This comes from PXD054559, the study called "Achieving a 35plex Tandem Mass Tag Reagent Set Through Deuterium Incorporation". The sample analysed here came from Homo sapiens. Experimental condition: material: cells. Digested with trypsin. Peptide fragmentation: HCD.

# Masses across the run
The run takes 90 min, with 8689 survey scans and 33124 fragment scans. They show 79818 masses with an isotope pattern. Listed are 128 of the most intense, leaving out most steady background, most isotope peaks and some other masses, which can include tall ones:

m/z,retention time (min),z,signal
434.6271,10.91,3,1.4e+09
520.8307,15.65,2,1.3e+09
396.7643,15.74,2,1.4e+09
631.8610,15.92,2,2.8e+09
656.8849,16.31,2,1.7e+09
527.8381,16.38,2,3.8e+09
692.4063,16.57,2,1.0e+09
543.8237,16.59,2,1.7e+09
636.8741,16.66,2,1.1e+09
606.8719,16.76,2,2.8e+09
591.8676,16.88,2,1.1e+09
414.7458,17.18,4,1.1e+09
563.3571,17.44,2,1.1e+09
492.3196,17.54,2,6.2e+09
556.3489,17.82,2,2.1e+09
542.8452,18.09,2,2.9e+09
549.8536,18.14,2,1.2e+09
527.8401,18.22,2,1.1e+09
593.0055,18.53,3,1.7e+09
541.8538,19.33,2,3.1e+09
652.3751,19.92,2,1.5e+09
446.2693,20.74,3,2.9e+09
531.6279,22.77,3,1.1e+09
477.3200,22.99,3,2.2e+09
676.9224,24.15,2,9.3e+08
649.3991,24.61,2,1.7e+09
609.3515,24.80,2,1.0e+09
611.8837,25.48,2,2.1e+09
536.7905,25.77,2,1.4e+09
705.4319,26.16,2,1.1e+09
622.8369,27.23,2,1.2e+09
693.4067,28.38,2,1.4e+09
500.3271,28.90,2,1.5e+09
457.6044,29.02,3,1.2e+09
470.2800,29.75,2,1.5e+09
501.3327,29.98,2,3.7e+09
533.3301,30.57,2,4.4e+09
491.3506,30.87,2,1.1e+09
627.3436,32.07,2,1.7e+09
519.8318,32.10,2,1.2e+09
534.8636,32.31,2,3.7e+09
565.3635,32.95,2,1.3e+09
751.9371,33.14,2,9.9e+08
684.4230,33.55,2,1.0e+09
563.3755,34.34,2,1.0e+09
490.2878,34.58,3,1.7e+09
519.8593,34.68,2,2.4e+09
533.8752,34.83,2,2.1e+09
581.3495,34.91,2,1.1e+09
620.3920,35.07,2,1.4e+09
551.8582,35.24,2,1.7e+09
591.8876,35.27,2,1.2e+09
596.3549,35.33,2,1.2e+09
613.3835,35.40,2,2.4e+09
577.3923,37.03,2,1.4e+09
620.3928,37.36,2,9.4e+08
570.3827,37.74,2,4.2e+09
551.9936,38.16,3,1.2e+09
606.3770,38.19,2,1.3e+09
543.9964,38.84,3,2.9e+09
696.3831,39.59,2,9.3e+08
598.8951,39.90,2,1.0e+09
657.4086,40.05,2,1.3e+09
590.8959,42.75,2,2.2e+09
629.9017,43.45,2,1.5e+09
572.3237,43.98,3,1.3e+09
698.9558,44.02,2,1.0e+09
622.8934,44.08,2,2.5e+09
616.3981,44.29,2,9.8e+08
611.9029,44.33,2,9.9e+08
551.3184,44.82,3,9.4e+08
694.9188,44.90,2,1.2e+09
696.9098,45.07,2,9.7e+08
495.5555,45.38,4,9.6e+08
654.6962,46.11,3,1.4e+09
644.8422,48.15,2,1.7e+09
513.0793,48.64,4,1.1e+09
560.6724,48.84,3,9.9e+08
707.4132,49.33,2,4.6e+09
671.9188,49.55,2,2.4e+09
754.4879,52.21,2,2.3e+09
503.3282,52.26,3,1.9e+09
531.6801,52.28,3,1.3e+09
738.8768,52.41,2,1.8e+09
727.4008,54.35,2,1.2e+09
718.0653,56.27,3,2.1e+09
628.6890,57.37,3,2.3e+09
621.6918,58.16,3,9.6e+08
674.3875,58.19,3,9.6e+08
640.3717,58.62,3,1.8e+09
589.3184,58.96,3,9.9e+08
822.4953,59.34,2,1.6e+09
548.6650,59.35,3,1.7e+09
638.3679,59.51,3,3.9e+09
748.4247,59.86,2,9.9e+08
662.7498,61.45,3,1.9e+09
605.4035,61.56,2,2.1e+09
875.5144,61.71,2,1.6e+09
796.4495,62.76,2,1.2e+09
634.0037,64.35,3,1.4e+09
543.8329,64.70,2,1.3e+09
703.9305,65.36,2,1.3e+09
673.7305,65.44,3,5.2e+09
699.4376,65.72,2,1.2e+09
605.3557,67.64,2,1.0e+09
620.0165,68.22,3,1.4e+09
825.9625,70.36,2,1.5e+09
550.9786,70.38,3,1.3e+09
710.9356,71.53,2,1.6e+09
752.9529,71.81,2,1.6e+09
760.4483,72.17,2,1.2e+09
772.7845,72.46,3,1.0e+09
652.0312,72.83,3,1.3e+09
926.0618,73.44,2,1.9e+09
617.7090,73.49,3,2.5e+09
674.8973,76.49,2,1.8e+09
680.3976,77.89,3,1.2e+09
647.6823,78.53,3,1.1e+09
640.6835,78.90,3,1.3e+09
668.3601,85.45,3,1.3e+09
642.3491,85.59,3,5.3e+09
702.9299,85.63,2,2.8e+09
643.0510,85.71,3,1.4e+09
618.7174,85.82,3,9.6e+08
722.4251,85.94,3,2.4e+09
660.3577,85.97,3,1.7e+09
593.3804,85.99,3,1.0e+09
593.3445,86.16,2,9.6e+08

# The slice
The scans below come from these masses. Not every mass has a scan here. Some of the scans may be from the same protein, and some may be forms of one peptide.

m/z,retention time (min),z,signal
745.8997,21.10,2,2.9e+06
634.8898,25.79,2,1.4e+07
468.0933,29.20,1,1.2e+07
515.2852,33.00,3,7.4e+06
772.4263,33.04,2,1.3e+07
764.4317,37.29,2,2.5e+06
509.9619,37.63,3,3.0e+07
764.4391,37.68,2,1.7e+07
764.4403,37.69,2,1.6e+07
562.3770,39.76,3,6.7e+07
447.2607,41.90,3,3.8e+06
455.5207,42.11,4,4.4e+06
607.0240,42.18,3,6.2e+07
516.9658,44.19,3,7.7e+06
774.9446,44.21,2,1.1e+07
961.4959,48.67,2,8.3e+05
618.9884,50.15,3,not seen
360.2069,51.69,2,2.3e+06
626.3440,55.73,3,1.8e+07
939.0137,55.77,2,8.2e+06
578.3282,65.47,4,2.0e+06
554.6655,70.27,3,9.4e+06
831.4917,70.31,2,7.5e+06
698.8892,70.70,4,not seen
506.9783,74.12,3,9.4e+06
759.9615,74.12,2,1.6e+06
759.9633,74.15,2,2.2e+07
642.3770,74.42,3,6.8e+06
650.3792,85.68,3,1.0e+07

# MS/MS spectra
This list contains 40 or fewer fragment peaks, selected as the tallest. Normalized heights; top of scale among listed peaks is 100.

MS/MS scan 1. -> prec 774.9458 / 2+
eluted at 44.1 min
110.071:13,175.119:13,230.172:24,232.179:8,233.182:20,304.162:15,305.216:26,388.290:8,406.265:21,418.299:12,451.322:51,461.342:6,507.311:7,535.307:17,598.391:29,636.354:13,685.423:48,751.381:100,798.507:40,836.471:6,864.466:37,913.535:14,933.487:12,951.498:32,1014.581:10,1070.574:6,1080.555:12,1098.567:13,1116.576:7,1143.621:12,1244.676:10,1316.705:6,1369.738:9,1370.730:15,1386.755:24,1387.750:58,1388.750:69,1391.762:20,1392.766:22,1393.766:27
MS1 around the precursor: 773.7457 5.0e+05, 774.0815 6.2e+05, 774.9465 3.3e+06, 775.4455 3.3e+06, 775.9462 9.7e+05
Candidates, best first: {"(tmtpro)-TETDLSFK(tmtpro)": "90%", "(tmtpro)-TTEDLSFK(tmtpro)": "10%"}
Protein: Proto-oncogene tyrosine-protein kinase Src (SRC, P12931)
Peak labels (best match): 305.22 is tag ion; 406.27 is b1; 451.32 is y1; 507.31 is a2; 535.31 is b2; 598.39 is y2; 636.35 is b3; 685.42 is y3; 751.38 is b4; 798.51 is y4; 836.47 is a5; 864.47 is b5; 913.54 is y5; 933.49 is b6-H2O; 951.50 is b6; 1014.58 is y6; 1070.57 is a7; 1080.56 is b7-H2O; 1098.57 is b7; 1143.62 is y7

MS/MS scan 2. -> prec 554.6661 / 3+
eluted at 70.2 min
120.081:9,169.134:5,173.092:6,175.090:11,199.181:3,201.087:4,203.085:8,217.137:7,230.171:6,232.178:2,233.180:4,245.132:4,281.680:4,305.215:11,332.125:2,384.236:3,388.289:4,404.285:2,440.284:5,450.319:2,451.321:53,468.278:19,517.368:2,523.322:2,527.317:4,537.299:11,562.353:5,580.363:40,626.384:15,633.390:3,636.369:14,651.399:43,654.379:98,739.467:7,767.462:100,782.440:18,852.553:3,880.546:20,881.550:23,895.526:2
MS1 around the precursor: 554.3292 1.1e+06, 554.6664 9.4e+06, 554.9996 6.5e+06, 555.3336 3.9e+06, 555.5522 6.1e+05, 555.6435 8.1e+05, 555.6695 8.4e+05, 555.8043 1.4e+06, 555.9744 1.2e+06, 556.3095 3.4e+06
Candidates, best first: {"(tmtpro)-YSVLIMAEK(tmtpro)": "99%"}
Protein: Prostaglandin F2 receptor negative regulator (PTGFRN, Q9P2B2)
Peak labels: 173.09 is internal AE-CO; 175.09 is internal MA-CO; 201.09 is internal AE; 203.09 is internal MA; 217.14 is internal IM-CO; 245.13 is internal IM; 281.68 is y2-H2O(2+); 305.22 is tag ion; 332.13 is internal MAE; 440.28 is a1; 451.32 is y1; 468.28 is b1; 527.32 is a2; 537.30 is b2-H2O; 562.35 is y2-H2O; 580.36 is y2; 626.38 is a3; 633.39 is y3-H2O; 636.37 is b3-H2O; 651.40 is y3; 654.38 is b3; 739.47 is a4; 767.46 is b4; 782.44 is y4; 852.55 is a5; 880.55 is b5; 895.53 is y5

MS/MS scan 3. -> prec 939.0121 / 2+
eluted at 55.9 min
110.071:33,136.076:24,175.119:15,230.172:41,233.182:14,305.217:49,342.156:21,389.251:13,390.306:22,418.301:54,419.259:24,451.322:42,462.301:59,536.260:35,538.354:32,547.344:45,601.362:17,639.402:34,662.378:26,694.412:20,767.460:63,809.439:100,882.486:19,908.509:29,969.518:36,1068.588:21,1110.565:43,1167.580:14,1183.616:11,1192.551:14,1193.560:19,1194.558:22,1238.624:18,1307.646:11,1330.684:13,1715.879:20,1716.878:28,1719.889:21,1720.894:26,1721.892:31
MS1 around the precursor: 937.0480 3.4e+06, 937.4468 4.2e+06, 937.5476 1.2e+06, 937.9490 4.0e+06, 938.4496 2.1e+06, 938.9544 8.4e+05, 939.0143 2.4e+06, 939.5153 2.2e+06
Candidates, best first: {"(tmtpro)-LEFDVSDGATSK(tmtpro)": "99%"}
Protein: Transforming acidic coiled-coil-containing protein 3 (TACC3, Q9Y6A5)
Peak labels: 305.22 is tag ion; 390.31 is a1; 418.30 is b1; 451.32 is y1; 538.35 is y2; 547.34 is b2; 639.40 is y3; 694.41 is b3; 767.46 is y5; 809.44 is b4; 882.49 is y6; 908.51 is b5; 969.52 is y7; 1068.59 is y8; 1110.57 is b7; 1167.58 is b8; 1183.62 is y9; 1238.62 is b9; 1330.68 is y10

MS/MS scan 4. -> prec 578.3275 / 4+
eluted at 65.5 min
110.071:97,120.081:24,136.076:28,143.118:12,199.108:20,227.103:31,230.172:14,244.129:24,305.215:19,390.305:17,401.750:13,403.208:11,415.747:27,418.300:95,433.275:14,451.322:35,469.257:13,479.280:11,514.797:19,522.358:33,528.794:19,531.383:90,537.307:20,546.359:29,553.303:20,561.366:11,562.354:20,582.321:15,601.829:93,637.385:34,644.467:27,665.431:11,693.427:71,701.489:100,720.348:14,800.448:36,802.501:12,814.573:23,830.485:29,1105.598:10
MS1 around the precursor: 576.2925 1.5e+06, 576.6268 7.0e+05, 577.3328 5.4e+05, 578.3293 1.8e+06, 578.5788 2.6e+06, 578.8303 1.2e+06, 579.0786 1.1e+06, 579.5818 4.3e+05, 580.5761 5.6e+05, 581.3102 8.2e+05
Candidates, best first: {"(tmtpro)-LILGLM(ox)M(ox)PPAHYDAK(tmtpro)": "99%"}
Protein: Annexin A6 (ANXA6, P08133)
Peak labels: 110.07 is immonium H; 136.08 is immonium Y; 305.22 is tag ion; 390.31 is a1; 403.21 is internal PPAH; 418.30 is b1; 451.32 is y1; 469.26 is y5(2+); 522.36 is y2; 531.38 is b2; 553.30 is y7(2+); 601.83 is y8(2+); 637.39 is y3; 644.47 is b3; 701.49 is b4; 800.45 is y4; 814.57 is b5; 1105.60 is y7

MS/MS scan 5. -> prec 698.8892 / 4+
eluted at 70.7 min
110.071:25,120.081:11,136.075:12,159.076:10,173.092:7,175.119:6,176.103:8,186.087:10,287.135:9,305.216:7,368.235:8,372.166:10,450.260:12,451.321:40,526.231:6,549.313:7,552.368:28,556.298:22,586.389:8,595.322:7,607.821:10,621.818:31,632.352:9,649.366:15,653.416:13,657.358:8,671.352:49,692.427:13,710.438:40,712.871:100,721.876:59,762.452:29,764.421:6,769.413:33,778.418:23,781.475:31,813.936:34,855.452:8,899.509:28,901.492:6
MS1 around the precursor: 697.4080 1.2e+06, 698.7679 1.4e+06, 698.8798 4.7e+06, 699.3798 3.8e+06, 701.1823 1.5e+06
Candidates, best first: {"(tmtpro)-C(cam)LAIHPDMVTIATGQVAGTTK(tmtpro)": "99%"}
Protein: Echinoderm microtubule-associated protein-like 2 (EML2, O95834)
Peak labels: 110.07 is immonium H; 159.08 is internal TG; 173.09 is internal AT; 186.09 is internal GQ; 287.14 is internal TGQ; 305.22 is tag ion; 450.26 is b5(2+); 451.32 is y1; 552.37 is y2; 556.30 is b7(2+); 621.82 is b8(2+); 649.37 is b3; 653.42 is y3; 671.35 is b9(2+); 692.43 is y4-H2O; 710.44 is y4; 712.87 is b10-H2O(2+); 721.88 is b10(2+); 762.45 is b4; 769.41 is b11-H2O(2+); 778.42 is b11(2+); 781.48 is y5; 813.94 is b12(2+); 855.45 is b13-H2O(2+); 899.51 is b5

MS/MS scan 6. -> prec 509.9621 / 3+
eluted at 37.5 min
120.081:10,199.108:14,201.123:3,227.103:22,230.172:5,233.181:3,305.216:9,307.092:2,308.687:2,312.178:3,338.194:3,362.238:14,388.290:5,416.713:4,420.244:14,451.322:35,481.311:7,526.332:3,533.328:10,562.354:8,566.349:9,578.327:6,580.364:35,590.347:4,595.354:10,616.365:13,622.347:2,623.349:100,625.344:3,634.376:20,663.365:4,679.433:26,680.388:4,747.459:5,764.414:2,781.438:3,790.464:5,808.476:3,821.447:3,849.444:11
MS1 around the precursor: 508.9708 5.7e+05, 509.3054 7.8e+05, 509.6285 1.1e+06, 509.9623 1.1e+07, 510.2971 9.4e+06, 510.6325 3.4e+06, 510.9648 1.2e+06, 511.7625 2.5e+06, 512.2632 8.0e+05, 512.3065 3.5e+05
Candidates, best first: {"(tmtpro)-GFNPEVEK(tmtpro)": "99%"}
Protein: M-phase phosphoprotein 6 (MPHOSPH6, Q99547)
Peak labels: 120.08 is immonium F; 199.11 is internal PE-CO; 227.10 is internal PE; 305.22 is tag ion; 362.24 is b1; 451.32 is y1; 481.31 is a2; 562.35 is y2-H2O; 580.36 is y2; 595.35 is a3; 623.35 is b3; 679.43 is y3; 790.46 is y4-H2O; 808.48 is y4; 821.45 is a5; 849.44 is b5

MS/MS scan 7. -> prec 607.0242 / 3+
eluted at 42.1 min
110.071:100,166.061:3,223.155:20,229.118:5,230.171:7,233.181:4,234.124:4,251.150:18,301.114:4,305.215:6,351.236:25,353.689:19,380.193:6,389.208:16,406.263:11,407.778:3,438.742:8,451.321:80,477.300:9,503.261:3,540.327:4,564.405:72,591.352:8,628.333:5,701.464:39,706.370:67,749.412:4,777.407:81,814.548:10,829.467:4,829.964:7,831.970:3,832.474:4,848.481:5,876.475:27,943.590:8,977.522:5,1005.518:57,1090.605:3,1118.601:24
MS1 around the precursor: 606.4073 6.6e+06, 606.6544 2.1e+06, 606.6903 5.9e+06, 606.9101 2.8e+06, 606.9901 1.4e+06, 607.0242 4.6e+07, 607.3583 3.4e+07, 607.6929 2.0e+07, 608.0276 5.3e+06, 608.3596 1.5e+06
Candidates, best first: {"(tmtpro)-TANDAVELHIK(tmtpro)": "99%"}
Protein: Prostaglandin F2 receptor negative regulator (PTGFRN, Q9P2B2)
Peak labels: 110.07 is immonium H; 223.16 is internal LH-CO; 229.12 is internal VE; 251.15 is internal LH; 301.11 is internal AND; 305.22 is tag ion; 351.24 is y3(2+); 380.19 is internal ELH; 406.26 is b1; 407.78 is y4(2+); 451.32 is y1; 477.30 is b2; 564.41 is y2; 628.33 is b9(2+); 701.46 is y3; 706.37 is b4; 749.41 is a5; 777.41 is b5; 814.55 is y4; 848.48 is a6; 876.48 is b6; 943.59 is y5; 977.52 is a7; 1005.52 is b7; 1090.61 is a8; 1118.60 is b8

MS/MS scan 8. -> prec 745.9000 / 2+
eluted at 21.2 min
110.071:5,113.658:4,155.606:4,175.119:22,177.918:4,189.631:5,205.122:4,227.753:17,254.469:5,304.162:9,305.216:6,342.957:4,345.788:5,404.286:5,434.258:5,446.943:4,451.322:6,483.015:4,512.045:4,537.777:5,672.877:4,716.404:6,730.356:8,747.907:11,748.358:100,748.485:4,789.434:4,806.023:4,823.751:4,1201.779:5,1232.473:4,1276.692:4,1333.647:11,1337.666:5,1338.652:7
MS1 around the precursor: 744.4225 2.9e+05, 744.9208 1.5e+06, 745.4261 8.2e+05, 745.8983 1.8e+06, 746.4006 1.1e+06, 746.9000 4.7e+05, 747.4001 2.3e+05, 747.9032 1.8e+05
Candidates, best first: unassigned

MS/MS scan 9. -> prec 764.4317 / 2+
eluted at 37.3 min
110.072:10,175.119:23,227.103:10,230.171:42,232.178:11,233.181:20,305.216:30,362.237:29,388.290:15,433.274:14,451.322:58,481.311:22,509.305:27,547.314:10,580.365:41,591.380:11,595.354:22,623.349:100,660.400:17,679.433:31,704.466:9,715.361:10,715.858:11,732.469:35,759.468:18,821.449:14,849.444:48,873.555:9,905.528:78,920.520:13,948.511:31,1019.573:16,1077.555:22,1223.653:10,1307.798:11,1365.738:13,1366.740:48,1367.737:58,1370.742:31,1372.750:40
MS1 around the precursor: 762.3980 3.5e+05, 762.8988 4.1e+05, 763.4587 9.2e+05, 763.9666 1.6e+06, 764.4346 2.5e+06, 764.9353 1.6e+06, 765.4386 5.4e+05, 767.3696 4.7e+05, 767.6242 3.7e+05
The same neutral mass as scan 6, in a different charge state and at about the same time. Shared peaks include that scan's b1, b3, b5, y1, y2 and y3.
Candidates, best first: {"(tmtpro)-GFNPEVEK(tmtpro)": "90%"}
Protein: M-phase phosphoprotein 6 (MPHOSPH6, Q99547)
Peak labels: 227.10 is internal PE; 305.22 is tag ion; 362.24 is b1; 451.32 is y1; 481.31 is a2; 509.31 is b2; 580.37 is y2; 595.35 is a3; 623.35 is b3; 679.43 is y3; 821.45 is a5; 849.44 is b5; 905.53 is y5; 920.52 is a6; 948.51 is b6; 1019.57 is y6; 1077.56 is b7

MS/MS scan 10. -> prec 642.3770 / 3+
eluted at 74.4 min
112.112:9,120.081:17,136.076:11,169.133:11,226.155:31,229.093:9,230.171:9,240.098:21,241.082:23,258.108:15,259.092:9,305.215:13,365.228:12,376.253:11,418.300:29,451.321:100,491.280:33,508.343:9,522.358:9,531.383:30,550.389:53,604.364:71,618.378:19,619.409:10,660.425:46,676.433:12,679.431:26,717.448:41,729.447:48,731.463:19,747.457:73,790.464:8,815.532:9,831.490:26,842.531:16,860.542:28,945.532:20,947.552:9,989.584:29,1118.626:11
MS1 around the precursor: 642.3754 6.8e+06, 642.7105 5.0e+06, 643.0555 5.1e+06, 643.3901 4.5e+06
Candidates, best first: {"(tmtpro)-LLESLEEQEVK(tmtpro)": "99%"}
Protein: Ankyrin repeat domain-containing protein 46 (ANKRD46, Q86W74)
Peak labels: 240.10 is internal EQ-H2O; 241.08 is internal EE-H2O; 258.11 is internal EQ; 259.09 is internal EE; 305.22 is tag ion; 418.30 is b1; 451.32 is y1; 531.38 is b2; 550.39 is y2; 660.43 is b3; 679.43 is y3; 729.45 is b4-H2O; 747.46 is b4; 790.46 is y4-NH3; 842.53 is b5-H2O; 860.54 is b5; 989.58 is b6; 1118.63 is b7

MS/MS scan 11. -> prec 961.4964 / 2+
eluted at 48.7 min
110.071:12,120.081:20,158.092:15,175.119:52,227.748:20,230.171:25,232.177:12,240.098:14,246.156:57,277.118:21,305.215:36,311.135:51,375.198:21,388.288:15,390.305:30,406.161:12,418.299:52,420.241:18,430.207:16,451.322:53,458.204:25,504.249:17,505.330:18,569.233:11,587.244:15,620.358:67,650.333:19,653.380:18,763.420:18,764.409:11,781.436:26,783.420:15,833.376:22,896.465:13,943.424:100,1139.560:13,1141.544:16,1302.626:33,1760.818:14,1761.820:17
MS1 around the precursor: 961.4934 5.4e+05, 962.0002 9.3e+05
Candidates, best first: {"(tmtpro)-ISN(deam)YGWDQSDK(tmtpro)": "99%"}
Protein: Calcyclin-binding protein (CACYBP, Q9HB71)
Peak labels: 305.22 is tag ion; 390.31 is a1; 418.30 is b1; 451.32 is y1; 505.33 is b2; 620.36 is b3; 653.38 is y3; 763.42 is y4-H2O; 764.41 is y4-NH3; 781.44 is y4; 783.42 is b4; 896.47 is y5; 1139.56 is y7; 1141.54 is b7; 1302.63 is y8

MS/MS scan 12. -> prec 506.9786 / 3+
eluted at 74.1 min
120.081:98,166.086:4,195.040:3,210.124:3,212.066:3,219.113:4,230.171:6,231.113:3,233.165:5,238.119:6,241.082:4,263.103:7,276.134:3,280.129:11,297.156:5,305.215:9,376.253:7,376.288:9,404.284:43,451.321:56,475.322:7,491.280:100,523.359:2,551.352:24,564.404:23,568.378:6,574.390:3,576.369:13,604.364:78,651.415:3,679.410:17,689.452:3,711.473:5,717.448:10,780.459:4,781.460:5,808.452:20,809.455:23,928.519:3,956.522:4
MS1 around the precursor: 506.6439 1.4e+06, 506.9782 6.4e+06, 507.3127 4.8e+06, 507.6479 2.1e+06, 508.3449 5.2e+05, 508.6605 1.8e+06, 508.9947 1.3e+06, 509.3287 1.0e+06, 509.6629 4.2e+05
Candidates, best first: {"(tmtpro)-VFQEFIK(tmtpro)": "99%"}
Protein: Annexin A6 (ANXA6, P08133)
Peak labels: 120.08 is immonium F; 276.13 is internal FQ; 305.22 is tag ion; 376.29 is a1; 404.28 is b1; 451.32 is y1; 523.36 is a2; 551.35 is b2; 564.40 is y2; 651.42 is a3; 679.41 is b3; 711.47 is y3; 780.46 is a4; 808.45 is b4

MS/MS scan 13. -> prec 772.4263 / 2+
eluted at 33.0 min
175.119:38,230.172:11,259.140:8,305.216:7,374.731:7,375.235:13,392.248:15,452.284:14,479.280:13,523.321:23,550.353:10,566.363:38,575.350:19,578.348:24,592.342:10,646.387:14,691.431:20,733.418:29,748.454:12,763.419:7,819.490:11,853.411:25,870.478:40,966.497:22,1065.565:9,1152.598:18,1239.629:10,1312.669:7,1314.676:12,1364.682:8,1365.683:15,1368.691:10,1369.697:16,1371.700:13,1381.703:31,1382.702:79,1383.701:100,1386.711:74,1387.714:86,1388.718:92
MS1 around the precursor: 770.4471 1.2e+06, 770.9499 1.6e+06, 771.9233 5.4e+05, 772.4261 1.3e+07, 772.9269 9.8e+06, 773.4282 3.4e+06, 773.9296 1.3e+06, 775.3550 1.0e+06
Candidates, best first: {"(tmtpro)-SSVIGASSQFTR": "99%"}
Protein: Phosducin-like protein (PDCL, Q13371)
Peak labels: 175.12 is y1; 259.14 is y2-NH3; 305.22 is tag ion; 392.25 is b1; 479.28 is b2; 550.35 is a3; 578.35 is b3; 691.43 is b4; 748.45 is b5; 763.42 is p-H2O(2+); 819.49 is b6; 853.41 is y8; 966.50 is y9; 1065.57 is y10; 1152.60 is y11

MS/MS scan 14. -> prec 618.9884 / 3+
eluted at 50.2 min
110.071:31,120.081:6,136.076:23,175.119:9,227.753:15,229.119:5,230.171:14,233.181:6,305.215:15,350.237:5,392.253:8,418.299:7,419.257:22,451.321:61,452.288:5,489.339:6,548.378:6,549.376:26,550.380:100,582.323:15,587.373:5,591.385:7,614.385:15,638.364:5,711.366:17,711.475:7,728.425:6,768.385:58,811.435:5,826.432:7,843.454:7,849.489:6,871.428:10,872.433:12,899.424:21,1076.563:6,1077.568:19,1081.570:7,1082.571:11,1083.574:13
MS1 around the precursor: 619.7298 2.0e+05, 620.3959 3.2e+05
Candidates, best first: {"(tmtpro)-NYEGMIDNYK(tmtpro)": "99%"}
Protein: Outer dense fiber protein 2 (ODF2, Q5BJF6)
Peak labels: 136.08 is immonium Y; 229.12 is internal ID; 305.22 is tag ion; 419.26 is b1; 451.32 is y1; 582.32 is b2; 614.39 is y2; 711.37 is b3; 728.43 is y3; 768.39 is b4; 826.43 is y4-NH3; 843.45 is y4; 871.43 is a5; 899.42 is b5

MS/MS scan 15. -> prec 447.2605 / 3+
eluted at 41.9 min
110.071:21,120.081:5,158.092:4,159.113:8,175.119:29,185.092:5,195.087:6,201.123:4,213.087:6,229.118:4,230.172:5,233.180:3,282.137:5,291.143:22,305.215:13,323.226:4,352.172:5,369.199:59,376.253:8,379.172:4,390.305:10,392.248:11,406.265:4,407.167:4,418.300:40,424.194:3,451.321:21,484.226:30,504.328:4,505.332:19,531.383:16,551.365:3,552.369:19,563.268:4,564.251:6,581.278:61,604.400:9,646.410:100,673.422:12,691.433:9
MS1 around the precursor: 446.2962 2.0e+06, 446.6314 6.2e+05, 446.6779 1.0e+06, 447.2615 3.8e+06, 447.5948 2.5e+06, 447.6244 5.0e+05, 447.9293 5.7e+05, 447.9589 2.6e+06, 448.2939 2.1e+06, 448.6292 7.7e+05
Candidates, best first: {"(tmtpro)-ILDIPDGHR": "99%"}
Protein: Protein FAM117A (FAM117A, Q9C073)
Peak labels: 110.07 is immonium H; 158.09 is y1-NH3; 175.12 is y1; 185.09 is internal PD-CO; 195.09 is internal GH; 201.12 is internal LD-CO; 213.09 is internal PD; 229.12 is internal LD; 282.14 is y5-H2O(2+); 291.14 is y5(2+); 305.22 is tag ion; 352.17 is y3-NH3; 369.20 is y3; 390.31 is a1; 407.17 is internal PDGH; 418.30 is b1; 484.23 is y4; 531.38 is b2; 563.27 is y5-H2O; 564.25 is y5-NH3; 581.28 is y5; 646.41 is b3

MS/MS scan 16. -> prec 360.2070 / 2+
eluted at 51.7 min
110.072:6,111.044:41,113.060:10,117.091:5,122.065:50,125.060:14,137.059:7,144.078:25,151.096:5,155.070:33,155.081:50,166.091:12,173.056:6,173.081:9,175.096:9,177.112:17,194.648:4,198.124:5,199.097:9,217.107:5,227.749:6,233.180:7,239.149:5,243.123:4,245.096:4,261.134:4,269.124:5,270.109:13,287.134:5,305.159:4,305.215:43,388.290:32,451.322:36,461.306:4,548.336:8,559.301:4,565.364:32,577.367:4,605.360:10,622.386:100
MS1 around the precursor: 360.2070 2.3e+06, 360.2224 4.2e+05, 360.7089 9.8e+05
Candidates, best first: unknown

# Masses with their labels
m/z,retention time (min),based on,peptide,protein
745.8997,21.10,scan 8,no label,-
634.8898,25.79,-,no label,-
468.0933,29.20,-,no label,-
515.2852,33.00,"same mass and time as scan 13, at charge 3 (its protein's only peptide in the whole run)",(tmtpro)-SSVIGASSQFTR,PDCL (rests on one peptide)
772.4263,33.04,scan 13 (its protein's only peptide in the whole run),(tmtpro)-SSVIGASSQFTR,PDCL (rests on one peptide)
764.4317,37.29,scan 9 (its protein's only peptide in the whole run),(tmtpro)-GFNPEVEK(tmtpro),MPHOSPH6 (rests on one peptide)
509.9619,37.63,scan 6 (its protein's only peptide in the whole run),(tmtpro)-GFNPEVEK(tmtpro),MPHOSPH6 (rests on one peptide)
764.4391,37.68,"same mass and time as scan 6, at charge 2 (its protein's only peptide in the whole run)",(tmtpro)-GFNPEVEK(tmtpro),MPHOSPH6 (rests on one peptide)
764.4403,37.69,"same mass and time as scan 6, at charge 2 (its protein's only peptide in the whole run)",(tmtpro)-GFNPEVEK(tmtpro),MPHOSPH6 (rests on one peptide)
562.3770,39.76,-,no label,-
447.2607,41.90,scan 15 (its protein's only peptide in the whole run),(tmtpro)-ILDIPDGHR,FAM117A (rests on one peptide)
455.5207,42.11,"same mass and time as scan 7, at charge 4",(tmtpro)-TANDAVELHIK(tmtpro),PTGFRN
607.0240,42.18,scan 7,(tmtpro)-TANDAVELHIK(tmtpro),PTGFRN
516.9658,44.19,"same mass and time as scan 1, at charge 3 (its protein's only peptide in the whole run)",(tmtpro)-TETDLSFK(tmtpro),SRC (rests on one peptide)
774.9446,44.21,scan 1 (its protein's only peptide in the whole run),(tmtpro)-TETDLSFK(tmtpro),SRC (rests on one peptide)
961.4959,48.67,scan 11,(tmtpro)-ISN(deam)YGWDQSDK(tmtpro),CACYBP
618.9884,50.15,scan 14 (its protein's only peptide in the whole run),(tmtpro)-NYEGMIDNYK(tmtpro),ODF2 (rests on one peptide)
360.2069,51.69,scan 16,no label,-
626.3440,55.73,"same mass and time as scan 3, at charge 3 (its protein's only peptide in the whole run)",(tmtpro)-LEFDVSDGATSK(tmtpro),TACC3 (rests on one peptide)
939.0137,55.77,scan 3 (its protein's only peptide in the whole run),(tmtpro)-LEFDVSDGATSK(tmtpro),TACC3 (rests on one peptide)
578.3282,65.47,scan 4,(tmtpro)-LILGLM(ox)M(ox)PPAHYDAK(tmtpro),ANXA6
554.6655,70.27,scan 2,(tmtpro)-YSVLIMAEK(tmtpro),PTGFRN
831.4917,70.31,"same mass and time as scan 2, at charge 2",(tmtpro)-YSVLIMAEK(tmtpro),PTGFRN
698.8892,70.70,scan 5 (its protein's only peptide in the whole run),(tmtpro)-C(cam)LAIHPDMVTIATGQVAGTTK(tmtpro),EML2 (rests on one peptide)
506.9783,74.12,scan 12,(tmtpro)-VFQEFIK(tmtpro),ANXA6
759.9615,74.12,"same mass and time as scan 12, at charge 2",(tmtpro)-VFQEFIK(tmtpro),ANXA6
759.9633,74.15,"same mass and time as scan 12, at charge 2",(tmtpro)-VFQEFIK(tmtpro),ANXA6
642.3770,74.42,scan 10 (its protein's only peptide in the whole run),(tmtpro)-LLESLEEQEVK(tmtpro),ANKRD46 (rests on one peptide)
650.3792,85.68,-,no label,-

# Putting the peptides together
- Scans 2 and 7: 2 peptides of Prostaglandin F2 receptor negative regulator (PTGFRN, Q9P2B2). These scans cover residues 97-107 and 583-591 of its 879 residues.
- Scans 4 and 12: 2 peptides of Annexin A6 (ANXA6, P08133). These scans cover residues 428-442 and 562-568 of its 673 residues.